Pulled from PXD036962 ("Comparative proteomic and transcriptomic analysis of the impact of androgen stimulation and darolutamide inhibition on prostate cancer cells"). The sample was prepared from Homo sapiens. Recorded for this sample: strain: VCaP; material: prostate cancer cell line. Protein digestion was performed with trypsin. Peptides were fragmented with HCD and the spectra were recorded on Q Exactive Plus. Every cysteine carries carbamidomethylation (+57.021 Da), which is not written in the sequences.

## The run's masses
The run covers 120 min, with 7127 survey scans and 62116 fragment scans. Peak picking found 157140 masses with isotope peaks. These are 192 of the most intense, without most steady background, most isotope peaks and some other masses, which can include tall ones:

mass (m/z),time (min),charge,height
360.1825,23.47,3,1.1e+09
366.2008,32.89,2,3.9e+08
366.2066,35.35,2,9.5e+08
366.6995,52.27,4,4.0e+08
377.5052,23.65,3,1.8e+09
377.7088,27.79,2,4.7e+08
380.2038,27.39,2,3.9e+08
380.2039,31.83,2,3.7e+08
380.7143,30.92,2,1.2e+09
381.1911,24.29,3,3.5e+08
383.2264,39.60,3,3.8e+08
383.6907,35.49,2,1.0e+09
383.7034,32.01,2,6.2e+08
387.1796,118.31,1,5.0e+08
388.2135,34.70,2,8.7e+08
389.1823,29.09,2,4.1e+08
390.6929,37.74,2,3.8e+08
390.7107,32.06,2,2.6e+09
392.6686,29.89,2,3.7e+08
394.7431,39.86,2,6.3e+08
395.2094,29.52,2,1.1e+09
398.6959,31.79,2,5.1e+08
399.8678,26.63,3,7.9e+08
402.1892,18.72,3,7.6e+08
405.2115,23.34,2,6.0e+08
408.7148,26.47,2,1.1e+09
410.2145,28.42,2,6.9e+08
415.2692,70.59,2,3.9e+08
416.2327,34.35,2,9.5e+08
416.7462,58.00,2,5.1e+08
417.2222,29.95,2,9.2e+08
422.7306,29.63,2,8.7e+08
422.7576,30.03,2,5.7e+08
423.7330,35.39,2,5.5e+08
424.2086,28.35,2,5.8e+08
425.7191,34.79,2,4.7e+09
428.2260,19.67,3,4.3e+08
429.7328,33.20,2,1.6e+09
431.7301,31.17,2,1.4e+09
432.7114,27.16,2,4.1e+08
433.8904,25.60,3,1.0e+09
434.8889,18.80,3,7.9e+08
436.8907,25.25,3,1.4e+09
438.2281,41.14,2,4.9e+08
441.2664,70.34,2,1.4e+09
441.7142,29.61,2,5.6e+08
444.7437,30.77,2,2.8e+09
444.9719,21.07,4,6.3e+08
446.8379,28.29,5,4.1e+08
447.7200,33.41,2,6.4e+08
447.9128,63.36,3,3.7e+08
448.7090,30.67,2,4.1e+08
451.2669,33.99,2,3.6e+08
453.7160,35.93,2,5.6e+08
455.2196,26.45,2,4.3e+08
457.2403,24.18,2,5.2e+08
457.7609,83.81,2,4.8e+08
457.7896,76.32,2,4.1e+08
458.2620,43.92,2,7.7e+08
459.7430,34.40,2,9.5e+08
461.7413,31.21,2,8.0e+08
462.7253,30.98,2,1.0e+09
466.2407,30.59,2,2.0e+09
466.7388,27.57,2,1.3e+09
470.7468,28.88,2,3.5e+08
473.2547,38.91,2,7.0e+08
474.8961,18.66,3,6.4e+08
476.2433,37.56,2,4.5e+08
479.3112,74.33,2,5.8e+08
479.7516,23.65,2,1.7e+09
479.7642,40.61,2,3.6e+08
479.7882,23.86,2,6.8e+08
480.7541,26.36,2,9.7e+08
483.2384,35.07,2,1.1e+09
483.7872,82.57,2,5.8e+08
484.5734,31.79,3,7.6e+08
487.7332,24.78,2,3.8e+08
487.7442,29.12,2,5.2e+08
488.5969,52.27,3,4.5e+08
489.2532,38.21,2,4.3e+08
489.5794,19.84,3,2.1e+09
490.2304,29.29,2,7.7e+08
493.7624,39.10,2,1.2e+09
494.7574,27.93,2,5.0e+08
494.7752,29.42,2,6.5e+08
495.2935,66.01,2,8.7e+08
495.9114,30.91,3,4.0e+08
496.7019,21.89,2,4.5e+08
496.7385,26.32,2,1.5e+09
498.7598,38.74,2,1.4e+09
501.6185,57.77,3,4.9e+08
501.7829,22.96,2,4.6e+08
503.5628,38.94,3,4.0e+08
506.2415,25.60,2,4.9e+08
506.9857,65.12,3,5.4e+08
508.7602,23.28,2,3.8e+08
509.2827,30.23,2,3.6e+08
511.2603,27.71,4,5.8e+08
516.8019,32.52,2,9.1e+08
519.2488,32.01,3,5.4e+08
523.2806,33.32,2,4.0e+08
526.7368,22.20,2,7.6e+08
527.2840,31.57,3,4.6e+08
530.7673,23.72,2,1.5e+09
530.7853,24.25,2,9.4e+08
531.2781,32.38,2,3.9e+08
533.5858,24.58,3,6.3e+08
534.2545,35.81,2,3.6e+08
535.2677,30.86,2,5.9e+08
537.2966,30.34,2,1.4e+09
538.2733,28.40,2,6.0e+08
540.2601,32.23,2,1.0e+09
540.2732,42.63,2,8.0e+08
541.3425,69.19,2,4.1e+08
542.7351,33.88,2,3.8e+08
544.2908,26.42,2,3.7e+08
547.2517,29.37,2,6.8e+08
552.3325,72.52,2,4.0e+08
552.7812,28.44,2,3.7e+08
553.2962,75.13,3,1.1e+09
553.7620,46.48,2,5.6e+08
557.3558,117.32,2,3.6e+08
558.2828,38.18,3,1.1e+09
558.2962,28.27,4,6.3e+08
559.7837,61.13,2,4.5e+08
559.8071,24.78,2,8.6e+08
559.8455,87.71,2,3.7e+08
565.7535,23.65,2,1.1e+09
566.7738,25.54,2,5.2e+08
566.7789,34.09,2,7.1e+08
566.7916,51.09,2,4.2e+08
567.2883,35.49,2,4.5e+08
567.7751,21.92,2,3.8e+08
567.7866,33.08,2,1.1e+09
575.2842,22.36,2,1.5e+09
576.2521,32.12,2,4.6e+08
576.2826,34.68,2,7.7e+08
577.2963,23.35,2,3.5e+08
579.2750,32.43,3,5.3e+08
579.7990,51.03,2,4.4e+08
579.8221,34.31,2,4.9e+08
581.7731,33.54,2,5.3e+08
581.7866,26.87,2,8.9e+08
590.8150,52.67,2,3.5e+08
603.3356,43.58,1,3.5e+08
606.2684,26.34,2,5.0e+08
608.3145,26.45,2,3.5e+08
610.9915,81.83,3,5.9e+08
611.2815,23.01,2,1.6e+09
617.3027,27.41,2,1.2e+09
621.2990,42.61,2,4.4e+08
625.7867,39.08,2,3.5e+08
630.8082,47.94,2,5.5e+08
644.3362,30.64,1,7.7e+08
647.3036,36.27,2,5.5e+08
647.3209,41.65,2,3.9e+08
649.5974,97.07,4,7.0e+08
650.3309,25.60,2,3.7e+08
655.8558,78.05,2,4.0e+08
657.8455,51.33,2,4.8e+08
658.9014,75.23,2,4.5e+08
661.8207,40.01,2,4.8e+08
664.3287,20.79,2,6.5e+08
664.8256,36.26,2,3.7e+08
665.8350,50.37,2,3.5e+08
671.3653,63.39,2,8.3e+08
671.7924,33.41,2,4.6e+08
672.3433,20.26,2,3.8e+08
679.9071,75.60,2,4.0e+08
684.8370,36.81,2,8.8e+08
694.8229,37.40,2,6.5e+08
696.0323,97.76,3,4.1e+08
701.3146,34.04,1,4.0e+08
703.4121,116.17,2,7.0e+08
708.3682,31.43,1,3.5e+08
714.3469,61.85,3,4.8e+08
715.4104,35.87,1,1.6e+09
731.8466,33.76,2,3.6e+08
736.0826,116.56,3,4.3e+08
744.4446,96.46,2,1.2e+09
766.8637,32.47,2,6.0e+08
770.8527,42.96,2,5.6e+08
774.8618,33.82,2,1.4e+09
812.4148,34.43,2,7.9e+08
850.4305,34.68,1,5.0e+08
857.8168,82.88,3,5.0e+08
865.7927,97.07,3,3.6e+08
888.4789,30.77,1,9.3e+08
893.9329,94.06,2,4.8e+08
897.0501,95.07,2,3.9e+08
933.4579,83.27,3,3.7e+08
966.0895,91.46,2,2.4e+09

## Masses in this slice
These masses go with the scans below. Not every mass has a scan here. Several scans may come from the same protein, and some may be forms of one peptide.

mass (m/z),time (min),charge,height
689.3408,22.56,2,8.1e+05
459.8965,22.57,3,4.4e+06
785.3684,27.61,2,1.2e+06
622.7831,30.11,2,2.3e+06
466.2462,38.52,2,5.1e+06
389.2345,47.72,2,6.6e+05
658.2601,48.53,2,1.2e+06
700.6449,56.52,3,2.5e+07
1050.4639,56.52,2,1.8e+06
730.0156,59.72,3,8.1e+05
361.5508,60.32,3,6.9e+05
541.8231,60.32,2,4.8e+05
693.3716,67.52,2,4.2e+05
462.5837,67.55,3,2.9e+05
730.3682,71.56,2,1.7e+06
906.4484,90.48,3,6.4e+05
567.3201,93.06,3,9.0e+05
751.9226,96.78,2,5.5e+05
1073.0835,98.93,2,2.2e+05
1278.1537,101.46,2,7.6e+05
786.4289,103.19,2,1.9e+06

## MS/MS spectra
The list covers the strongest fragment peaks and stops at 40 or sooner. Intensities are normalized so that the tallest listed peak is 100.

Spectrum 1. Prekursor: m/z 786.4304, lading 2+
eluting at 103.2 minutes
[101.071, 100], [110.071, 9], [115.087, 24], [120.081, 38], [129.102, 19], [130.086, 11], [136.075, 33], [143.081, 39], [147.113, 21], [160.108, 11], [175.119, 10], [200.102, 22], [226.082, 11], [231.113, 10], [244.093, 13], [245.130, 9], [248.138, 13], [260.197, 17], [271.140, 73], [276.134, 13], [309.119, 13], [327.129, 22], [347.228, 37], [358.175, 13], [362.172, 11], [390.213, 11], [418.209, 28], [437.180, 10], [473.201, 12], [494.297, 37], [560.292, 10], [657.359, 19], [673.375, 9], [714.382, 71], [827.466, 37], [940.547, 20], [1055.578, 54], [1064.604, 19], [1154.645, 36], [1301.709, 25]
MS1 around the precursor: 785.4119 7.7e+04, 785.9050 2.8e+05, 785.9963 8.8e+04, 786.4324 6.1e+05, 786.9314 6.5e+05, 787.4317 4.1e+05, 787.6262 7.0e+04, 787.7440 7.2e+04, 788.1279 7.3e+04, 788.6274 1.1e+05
Annotation: 147.113 [y1], 260.197 [y2], 347.228 [y3], 494.297 [y4], 657.359 [y5], 714.382 [y6], 827.466 [y7], 940.547 [y8], 1055.578 [y9], 1154.645 [y10], 1301.709 [y11], 143.081 [b2], 271.140 [b3], 418.209 [b4], 129.102 [y1-H2O], 130.086 [y1-NH3], 115.087 [a2], 390.213 [a4], 200.102 [AQ internal], 248.138 [QF-CO internal], 276.134 [QF internal], 362.172 [FVD internal], 101.071 [immonium Q], 120.081 [immonium F], 136.075 [immonium Y]
Top hit: AAQFVDLLGYFSLK
Probability: 0.99
Runners-up: -

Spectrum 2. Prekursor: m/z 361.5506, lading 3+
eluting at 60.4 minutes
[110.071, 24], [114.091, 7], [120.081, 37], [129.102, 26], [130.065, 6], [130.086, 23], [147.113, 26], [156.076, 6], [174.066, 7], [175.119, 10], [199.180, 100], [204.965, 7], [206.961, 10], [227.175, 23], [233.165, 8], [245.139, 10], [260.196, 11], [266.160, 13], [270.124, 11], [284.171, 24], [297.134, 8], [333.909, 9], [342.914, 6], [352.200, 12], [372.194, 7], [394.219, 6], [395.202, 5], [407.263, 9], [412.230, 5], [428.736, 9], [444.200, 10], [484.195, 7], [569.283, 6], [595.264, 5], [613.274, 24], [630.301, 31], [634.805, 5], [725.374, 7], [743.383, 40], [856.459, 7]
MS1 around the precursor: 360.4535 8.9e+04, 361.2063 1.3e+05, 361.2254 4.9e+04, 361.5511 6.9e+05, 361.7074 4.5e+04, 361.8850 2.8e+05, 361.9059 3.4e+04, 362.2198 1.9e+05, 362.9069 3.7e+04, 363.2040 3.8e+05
Annotation: 147.113 [y1], 284.171 [y2], 412.230 [y3], 630.301 [y4], 743.383 [y5], 372.194 [y5^2], 856.459 [y6], 428.736 [y6^2], 227.175 [b2], 129.102 [y1-H2O], 130.086 [y1-NH3], 266.160 [y2-H2O], 394.219 [y3-H2O], 395.202 [y3-NH3], 613.274 [y4-NH3], 199.180 [a2], 484.195 [W[Dioxidation]QH internal], 110.071 [immonium H]
Top hit: LLLIW[Dioxidation]QHK
Probability: 0.90
Runners-up: -

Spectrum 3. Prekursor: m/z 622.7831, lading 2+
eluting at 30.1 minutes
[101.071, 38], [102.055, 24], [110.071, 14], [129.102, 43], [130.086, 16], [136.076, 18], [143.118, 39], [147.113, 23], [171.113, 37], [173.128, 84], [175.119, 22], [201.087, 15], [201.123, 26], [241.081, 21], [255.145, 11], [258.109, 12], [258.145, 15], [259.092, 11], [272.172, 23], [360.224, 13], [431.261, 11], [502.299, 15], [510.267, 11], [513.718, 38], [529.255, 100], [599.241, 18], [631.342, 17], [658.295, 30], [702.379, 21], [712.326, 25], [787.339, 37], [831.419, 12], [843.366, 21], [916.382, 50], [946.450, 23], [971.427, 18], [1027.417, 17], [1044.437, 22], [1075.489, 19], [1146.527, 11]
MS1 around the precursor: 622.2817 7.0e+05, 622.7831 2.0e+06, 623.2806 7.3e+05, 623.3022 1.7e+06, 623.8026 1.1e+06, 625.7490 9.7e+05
Annotation: 175.119 [y1], 272.172 [y2], 529.255 [y4], 658.295 [y5], 787.339 [y6], 916.382 [y7], 1044.437 [y8], 201.123 [b2], 255.145 [y2-NH3], 1027.417 [y8-NH3], 513.718 [y8-H2O^2], 173.128 [a2], 241.081 [EE-H2O internal], 258.109 [QE internal], 259.092 [EE internal], 101.071 [immonium Q], 102.055 [immonium E]
Top hit: SLQEEEPCPR
Probability: 0.99
Runners-up: -

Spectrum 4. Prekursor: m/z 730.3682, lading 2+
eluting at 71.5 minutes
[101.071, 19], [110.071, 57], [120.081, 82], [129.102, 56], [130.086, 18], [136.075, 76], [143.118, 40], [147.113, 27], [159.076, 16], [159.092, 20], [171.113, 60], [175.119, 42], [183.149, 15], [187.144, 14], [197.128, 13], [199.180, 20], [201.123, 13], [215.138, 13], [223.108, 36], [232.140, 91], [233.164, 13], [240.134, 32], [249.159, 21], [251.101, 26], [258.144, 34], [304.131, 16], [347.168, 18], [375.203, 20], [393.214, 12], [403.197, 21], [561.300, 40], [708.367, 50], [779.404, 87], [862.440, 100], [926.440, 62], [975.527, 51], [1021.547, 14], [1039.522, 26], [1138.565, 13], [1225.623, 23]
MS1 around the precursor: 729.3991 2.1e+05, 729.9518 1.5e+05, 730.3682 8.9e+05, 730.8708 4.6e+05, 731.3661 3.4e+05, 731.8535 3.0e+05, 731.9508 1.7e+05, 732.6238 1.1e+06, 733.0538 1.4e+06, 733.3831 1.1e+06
Annotation: 175.119 [y1], 232.140 [y2], 347.168 [y3], 561.300 [y5], 708.367 [y6], 779.404 [y7], 926.440 [y8], 1039.522 [y9], 171.113 [b2], 258.144 [b3], 862.440 [y8-CH4SO], 975.527 [y9-CH4SO], 1225.623 [y11-CH4SO], 240.134 [b3-H2O], 403.197 [b4-H2O], 143.118 [a2], 159.076 [AS internal], 187.144 [TL-CO internal], 197.128 [TL-H2O internal], 215.138 [TL internal], 223.108 [SY-CO internal], 251.101 [SY internal], 120.081 [immonium F], 136.075 [immonium Y]
Top hit: VASYIM[Oxidation]AFTLDGR
Probability: 0.99
Runners-up: -

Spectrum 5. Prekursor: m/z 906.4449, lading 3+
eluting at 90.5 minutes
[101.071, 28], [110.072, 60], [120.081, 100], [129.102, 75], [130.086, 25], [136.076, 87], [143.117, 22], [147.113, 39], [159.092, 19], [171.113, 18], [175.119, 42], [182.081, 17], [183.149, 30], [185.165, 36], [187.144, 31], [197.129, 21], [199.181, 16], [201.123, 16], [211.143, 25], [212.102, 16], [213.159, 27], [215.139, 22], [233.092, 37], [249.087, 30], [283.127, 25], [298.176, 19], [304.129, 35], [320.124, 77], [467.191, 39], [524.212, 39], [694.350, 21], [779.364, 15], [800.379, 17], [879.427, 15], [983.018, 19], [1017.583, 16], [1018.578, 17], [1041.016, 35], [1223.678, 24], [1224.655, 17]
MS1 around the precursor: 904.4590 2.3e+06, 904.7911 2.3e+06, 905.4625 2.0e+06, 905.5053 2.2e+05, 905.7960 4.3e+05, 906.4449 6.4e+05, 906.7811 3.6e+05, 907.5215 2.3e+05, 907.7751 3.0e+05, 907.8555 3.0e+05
Annotation: 175.119 [y1], 694.350 [y6], 1041.016 [y19^2], 249.087 [b2], 320.124 [b3], 467.191 [b4], 524.212 [b5], 143.117 [GL-CO internal], 171.113 [GL internal], 183.149 [LP-CO internal], 187.144 [IT-CO internal], 197.129 [IT-H2O internal], 201.123 [TV internal], 211.143 [LP internal], 215.139 [IT internal], 101.071 [immonium Q], 110.072 [immonium H], 120.081 [immonium F], 136.076 [immonium Y]
Top hit: [Formyl]-YGAFGLPITVAHVDGQTHMLFGSDR
Probability: 0.40
Runners-up: -

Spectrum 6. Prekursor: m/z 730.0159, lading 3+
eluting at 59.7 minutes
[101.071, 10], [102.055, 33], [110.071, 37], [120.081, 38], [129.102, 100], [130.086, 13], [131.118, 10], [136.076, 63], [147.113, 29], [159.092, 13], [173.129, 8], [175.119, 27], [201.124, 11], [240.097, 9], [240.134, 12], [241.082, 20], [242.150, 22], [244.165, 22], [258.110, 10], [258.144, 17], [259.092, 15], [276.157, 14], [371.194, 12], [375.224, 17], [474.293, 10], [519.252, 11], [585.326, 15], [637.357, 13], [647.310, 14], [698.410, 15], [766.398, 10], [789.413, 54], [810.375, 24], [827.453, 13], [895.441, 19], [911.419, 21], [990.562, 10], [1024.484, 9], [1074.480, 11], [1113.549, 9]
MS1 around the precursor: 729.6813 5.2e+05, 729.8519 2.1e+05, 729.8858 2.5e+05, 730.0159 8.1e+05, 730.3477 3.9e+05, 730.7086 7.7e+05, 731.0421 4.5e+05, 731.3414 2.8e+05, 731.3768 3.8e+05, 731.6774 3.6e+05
Annotation: 175.119 [y1], 519.252 [y4], 647.310 [y5], 810.375 [y6], 911.419 [y7], 1074.480 [y8], 258.144 [b3], 895.441 [b10], 1113.549 [b12], 240.134 [b3-H2O], 101.071 [immonium Q], 102.055 [immonium E], 110.071 [immonium H], 120.081 [immonium F], 136.076 [immonium Y]
Top hit: GSLVAMHAAGFAYTYQNETR picked at isotope +1
Probability: 0.90
Runners-up: -

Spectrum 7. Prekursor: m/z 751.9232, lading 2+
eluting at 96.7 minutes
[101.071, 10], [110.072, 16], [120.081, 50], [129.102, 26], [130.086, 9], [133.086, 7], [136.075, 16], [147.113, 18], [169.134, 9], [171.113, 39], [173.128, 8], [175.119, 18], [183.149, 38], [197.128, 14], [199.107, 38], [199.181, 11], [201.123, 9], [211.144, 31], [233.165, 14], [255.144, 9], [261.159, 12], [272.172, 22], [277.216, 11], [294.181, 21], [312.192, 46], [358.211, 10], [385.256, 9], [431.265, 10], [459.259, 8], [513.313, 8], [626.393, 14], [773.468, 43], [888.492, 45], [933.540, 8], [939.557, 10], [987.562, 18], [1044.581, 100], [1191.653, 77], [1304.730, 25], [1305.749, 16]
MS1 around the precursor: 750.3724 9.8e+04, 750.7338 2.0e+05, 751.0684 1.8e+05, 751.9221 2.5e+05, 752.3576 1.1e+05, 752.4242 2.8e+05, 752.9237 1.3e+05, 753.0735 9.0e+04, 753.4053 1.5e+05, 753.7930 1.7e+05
Annotation: 175.119 [y1], 272.172 [y2], 385.256 [y3], 513.313 [y4], 626.393 [y5], 773.468 [y6], 888.492 [y7], 987.562 [y8], 1044.581 [y9], 1191.653 [y10], 1304.730 [y11], 199.107 [b2], 312.192 [b3], 459.259 [b4], 255.144 [y2-NH3], 294.181 [b3-H2O], 171.113 [a2], 431.265 [a4], 183.149 [PL-CO internal], 211.144 [PL internal], 233.165 [LF-CO internal], 261.159 [LF internal], 358.211 [PLF internal], 101.071 [immonium Q], 120.081 [immonium F]
Top hit: TPLFGVDFLQLPR
Probability: 0.99
Runners-up: -

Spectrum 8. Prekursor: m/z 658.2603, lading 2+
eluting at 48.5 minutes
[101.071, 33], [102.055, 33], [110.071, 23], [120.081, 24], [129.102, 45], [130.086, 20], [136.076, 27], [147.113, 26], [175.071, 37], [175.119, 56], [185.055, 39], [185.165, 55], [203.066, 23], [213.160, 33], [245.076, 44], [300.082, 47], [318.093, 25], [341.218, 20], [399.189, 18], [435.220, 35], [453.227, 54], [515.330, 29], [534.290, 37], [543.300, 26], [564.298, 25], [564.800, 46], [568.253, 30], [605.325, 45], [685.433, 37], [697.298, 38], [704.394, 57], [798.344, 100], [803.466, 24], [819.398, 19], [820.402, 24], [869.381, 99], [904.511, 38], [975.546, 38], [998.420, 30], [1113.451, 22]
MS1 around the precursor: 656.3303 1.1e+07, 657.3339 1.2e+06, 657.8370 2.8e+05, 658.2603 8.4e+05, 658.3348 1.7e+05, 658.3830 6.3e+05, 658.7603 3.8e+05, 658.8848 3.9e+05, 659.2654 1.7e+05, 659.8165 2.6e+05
Annotation: 175.119 [y1], 453.227 [y3], 568.253 [y4], 697.298 [y5], 798.344 [y6], 869.381 [y7], 998.420 [y8], 1113.451 [y9], 203.066 [b2], 318.093 [b3], 185.055 [b2-H2O], 300.082 [b3-H2O], 175.071 [a2], 245.076 [DE internal], 102.055 [immonium E], 120.081 [immonium F]
Top hit: DSDEATEDFMR
Probability: 0.99
Runners-up: -
Looks chimeric with: VLQATVVAVGSGSK, 2+, precursor 658.38. Ions: 147.113 [y1], 213.160 [b2], 341.218 [b3], 435.220 [y5], 534.290 [y6], 605.325 [y7], 704.394 [y8], 803.466 [y9], 904.511 [y10], 975.546 [y11]

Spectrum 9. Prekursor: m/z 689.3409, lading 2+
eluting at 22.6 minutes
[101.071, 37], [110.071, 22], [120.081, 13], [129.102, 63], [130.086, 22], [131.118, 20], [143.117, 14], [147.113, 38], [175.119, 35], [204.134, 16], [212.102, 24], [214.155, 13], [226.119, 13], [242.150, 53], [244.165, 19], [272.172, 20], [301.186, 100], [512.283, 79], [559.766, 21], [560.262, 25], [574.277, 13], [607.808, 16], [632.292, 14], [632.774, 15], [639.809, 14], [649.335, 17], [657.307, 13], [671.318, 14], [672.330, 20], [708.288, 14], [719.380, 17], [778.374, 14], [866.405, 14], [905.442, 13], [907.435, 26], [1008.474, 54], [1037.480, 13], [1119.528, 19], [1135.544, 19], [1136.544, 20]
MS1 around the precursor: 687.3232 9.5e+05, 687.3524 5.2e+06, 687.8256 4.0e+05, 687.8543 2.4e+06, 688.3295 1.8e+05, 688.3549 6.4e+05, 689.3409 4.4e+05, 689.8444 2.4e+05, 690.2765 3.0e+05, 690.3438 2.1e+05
Annotation: 147.113 [y1], 204.134 [y2], 301.186 [y3], 512.283 [y5], 649.335 [y6], 907.435 [y8], 1008.474 [y9], 242.150 [b3], 866.405 [b8], 129.102 [y1-H2O], 130.086 [y1-NH3], 559.766 [y10-H2O^2], 560.262 [y10-NH3^2], 101.071 [a2], 214.155 [a3], 212.102 [PN internal], 110.071 [immonium H]
Top hit: AGIQTEEHPNPGK
Probability: 0.99
Runners-up: -

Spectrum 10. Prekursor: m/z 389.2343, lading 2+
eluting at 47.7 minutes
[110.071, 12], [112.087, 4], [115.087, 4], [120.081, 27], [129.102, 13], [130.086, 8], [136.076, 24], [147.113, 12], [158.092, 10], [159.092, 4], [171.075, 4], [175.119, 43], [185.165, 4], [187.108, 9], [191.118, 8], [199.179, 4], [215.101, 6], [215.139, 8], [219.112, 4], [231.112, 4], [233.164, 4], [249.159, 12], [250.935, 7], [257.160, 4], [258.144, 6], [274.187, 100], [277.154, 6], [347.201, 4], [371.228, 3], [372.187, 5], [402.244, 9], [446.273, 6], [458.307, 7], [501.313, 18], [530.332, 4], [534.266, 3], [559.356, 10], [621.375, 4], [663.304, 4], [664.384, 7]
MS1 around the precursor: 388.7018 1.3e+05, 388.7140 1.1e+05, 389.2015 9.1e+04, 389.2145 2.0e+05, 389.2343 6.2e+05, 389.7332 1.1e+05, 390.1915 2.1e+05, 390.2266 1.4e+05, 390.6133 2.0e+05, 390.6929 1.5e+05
Annotation: 175.119 [y1], 402.244 [y4], 501.313 [y5], 277.154 [b2], 158.092 [y1-NH3], 249.159 [a2], 112.087 [immonium R-NH3], 136.076 [immonium Y]
Top hit: IYVLGGR
Probability: 0.70
Runners-up: LYVIGGR, 0.15
The sequence fits with Ile and with Leu.

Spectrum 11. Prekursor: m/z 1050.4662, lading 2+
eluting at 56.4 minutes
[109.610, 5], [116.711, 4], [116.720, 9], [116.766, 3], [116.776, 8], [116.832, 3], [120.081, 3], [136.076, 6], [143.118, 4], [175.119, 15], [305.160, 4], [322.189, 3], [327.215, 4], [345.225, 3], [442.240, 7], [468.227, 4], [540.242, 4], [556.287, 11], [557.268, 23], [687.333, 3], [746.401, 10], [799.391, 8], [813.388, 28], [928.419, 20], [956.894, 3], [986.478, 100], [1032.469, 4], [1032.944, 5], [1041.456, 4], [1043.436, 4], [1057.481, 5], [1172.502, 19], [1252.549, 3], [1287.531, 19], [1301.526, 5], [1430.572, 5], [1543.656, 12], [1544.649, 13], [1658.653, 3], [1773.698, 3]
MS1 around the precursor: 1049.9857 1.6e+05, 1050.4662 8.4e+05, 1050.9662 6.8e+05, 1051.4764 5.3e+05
Annotation: 175.119 [y1], 322.189 [y2], 556.287 [y4], 813.388 [y6], 1043.436 [y8], 1301.526 [y10], 1430.572 [y11], 1543.656 [y12], 1658.653 [y13], 1773.698 [y14], 327.215 [b3], 442.240 [b4], 557.268 [b5], 799.391 [b7], 1057.481 [b9], 1172.502 [b10], 1287.531 [b11], 1544.649 [b13], 305.160 [y2-NH3], 468.227 [y3-NH3], 956.894 [y15-NH3^2], 540.242 [b5-NH3], 143.118 [a2], 1041.456 [parent-H2O^2], 120.081 [immonium F], 136.076 [immonium Y]
Top hit: GIRDDIEEEDDQEAYFR
Probability: 0.99
Runners-up: -

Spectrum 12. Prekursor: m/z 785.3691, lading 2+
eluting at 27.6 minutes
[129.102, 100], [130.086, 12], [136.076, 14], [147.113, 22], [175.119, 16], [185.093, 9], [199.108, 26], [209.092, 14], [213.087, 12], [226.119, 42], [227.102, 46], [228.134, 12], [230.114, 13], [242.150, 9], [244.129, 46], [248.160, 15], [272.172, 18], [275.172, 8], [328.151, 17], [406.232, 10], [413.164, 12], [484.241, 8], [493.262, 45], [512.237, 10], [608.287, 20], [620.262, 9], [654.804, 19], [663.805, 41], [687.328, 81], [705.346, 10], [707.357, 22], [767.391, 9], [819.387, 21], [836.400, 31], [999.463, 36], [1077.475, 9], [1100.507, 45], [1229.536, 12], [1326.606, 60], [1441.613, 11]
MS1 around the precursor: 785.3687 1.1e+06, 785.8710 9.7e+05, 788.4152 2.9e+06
Annotation: 147.113 [y1], 248.160 [y2], 406.232 [y4], 493.262 [y5], 608.287 [y6], 707.357 [y7], 836.400 [y8], 999.463 [y9], 1100.507 [y10], 1326.606 [y12], 663.805 [y12^2], 244.129 [b2], 1077.475 [b9], 129.102 [y1-H2O], 130.086 [y1-NH3], 654.804 [y12-H2O^2], 226.119 [b2-H2O], 227.102 [b2-NH3], 185.093 [DP-CO internal], 213.087 [DP internal], 328.151 [PET internal], 136.076 [immonium Y]
Top hit: KDPETYEVDSGTTK
Probability: 0.99
Runners-up: -

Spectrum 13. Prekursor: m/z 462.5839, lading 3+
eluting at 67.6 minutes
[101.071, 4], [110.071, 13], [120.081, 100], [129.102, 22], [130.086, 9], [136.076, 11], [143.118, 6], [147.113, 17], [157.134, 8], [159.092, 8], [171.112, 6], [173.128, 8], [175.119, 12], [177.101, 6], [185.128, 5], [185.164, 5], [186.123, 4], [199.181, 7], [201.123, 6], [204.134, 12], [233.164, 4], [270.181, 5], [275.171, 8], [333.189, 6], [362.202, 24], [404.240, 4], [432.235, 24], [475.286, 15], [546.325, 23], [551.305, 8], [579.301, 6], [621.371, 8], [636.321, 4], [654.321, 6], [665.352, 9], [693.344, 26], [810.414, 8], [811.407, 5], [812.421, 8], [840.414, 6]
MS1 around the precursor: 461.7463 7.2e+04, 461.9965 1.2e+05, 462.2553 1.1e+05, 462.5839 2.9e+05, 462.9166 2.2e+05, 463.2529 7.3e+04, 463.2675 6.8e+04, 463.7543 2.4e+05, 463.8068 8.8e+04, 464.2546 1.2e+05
Annotation: 147.113 [y1], 204.134 [y2], 275.171 [y3], 362.202 [y4], 475.286 [y5], 546.325 [y6], 432.235 [b4], 579.301 [b5], 636.321 [b6], 693.344 [b7], 840.414 [b8], 129.102 [y1-H2O], 130.086 [y1-NH3], 186.123 [y2-H2O], 404.240 [a4], 551.305 [a5], 665.352 [a7], 812.421 [a8], 157.134 [AI-CO internal], 173.128 [IS-CO internal], 185.128 [AI internal], 201.123 [IS internal], 120.081 [immonium F]
Top hit: R[Methyl]GFGFGGFAISAGK
Probability: 0.85
Runners-up: -

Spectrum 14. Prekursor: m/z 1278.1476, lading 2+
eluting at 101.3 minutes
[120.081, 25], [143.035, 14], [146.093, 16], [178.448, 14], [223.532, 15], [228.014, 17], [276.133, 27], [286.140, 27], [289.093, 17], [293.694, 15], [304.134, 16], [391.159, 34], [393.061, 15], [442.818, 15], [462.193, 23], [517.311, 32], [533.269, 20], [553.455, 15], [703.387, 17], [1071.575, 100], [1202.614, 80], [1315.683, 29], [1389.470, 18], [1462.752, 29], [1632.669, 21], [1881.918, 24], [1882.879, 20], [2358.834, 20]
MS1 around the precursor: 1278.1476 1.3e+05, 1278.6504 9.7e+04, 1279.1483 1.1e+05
Annotation: 517.311 [y5], 703.387 [y7], 1071.575 [y11], 1202.614 [y12], 1315.683 [y13], 1462.752 [y14], 1881.918 [y18], 276.133 [b2], 391.159 [b3], 462.193 [b4], 286.140 [DAV internal], 120.081 [immonium F]
Top hit: FQDAVLANSFFIMPATVADATAVR
Probability: 0.90
Runners-up: -

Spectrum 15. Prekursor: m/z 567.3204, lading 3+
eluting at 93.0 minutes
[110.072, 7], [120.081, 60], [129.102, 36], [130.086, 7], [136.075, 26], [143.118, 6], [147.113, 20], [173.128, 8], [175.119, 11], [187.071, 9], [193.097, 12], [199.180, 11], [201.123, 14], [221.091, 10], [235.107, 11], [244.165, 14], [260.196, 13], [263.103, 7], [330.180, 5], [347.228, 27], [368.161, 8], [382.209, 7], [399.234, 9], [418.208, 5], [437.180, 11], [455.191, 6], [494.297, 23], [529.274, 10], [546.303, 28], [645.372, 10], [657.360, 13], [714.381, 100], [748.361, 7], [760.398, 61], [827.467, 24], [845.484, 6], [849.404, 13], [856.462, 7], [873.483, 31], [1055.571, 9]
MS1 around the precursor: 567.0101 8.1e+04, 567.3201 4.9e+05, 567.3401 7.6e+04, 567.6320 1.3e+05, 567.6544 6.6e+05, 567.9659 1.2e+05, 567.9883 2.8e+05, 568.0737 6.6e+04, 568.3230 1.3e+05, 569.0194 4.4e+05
Against scan 1, this peptide measures about 128.09 Da heavier. Recurring here: that scan's y1, y2, y3, y4, y5, y6, y7 and y9. Shifted by that mass: that scan's b3 to 399.234 (b4 here), b4 to 546.303 (b5 here).
Annotation: 147.113 [y1], 260.196 [y2], 347.228 [y3], 494.297 [y4], 657.360 [y5], 714.381 [y6], 827.467 [y7], 1055.571 [y9], 399.234 [b4], 546.303 [b5], 645.372 [b6], 760.398 [b7], 873.483 [b8], 129.102 [y1-H2O], 130.086 [y1-NH3], 382.209 [b4-NH3], 529.274 [b5-NH3], 856.462 [b8-NH3], 845.484 [a8], 173.128 [SL-CO internal], 193.097 [GY-CO internal], 201.123 [SL internal], 221.091 [GY internal], 235.107 [FS internal], 368.161 [GYF internal], 418.208 [AAQF internal], 455.191 [GYFS internal], 120.081 [immonium F], 136.075 [immonium Y]
Top hit: KAAQFVDLLGYFSLK
Probability: 0.99
Runners-up: -

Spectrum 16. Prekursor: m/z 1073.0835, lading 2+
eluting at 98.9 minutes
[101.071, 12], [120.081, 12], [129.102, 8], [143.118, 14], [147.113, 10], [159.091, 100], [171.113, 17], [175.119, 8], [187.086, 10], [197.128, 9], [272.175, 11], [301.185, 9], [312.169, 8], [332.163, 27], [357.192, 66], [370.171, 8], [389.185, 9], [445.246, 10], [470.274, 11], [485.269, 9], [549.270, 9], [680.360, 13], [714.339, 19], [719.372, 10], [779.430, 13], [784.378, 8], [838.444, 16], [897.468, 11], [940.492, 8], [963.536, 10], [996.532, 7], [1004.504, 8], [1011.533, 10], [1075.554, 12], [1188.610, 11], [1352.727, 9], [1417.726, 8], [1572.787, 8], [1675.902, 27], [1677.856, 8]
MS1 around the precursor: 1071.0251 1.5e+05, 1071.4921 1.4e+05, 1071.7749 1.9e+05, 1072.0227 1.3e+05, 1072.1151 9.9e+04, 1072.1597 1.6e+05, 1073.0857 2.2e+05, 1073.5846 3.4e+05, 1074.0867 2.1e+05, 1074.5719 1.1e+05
Annotation: 147.113 [y1], 680.360 [y6], 779.430 [y7], 963.536 [y9], 1675.902 [y16], 838.444 [y16^2], 171.113 [b2], 357.192 [b3], 470.274 [b4], 940.492 [b9], 129.102 [y1-H2O], 143.118 [a2], 370.171 [PGSQ internal], 101.071 [immonium Q], 120.081 [immonium F], 159.091 [immonium W]
Top hit: AVWLPGSQTELAIVTADFVK
Probability: 0.90
Runners-up: -

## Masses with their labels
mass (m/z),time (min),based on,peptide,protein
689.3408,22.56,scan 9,AGIQTEEHPNPGK,DTX3L
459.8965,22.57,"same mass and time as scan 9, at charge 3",AGIQTEEHPNPGK,DTX3L
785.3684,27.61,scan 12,KDPETYEVDSGTTK,POLR1F
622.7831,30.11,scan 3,SLQEEEPCPR,MKLN1
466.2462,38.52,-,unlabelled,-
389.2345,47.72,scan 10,IYVLGGR (I or L uncertain),KLHL22 (or a close relative)
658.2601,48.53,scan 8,DSDEATEDFMR,PFKFB4
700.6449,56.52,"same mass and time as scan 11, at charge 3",GIRDDIEEEDDQEAYFR,DDX42
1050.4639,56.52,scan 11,GIRDDIEEEDDQEAYFR,DDX42
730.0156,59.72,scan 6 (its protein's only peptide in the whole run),GSLVAMHAAGFAYTYQNETR picked at isotope +1,FAM111A (rests on one peptide)
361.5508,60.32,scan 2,LLLIW[Dioxidation]QHK,UBR4
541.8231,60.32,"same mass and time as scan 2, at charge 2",LLLIW[Dioxidation]QHK,UBR4
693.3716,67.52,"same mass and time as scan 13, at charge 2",R[Methyl]GFGFGGFAISAGK,DDX42
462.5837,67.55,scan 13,R[Methyl]GFGFGGFAISAGK,DDX42
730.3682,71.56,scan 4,VASYIM[Oxidation]AFTLDGR,CANT1
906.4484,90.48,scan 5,[Formyl]-YGAFGLPITVAHVDGQTHMLFGSDR (only a guess),"GSTK1, if the peptide is right"
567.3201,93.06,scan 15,KAAQFVDLLGYFSLK,UBR4
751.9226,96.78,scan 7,TPLFGVDFLQLPR,GMIP
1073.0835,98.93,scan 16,AVWLPGSQTELAIVTADFVK,UBR4
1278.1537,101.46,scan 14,FQDAVLANSFFIMPATVADATAVR,UBR4
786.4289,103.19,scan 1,AAQFVDLLGYFSLK,UBR4

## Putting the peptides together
- Scans 1, 2, 14, 15 and 16: 5 peptides of E3 ubiquitin-protein ligase UBR4 (UBR4, Q5T4S7). These scans cover residues 273-296, 760-767, 2005-2024 and 3464-3478 of its 5183 residues.
- Scans 11 and 13: 2 peptides of ATP-dependent RNA helicase DDX42 (DDX42, Q86XP3). These scans cover residues 12-25 and 146-162 of its 938 residues.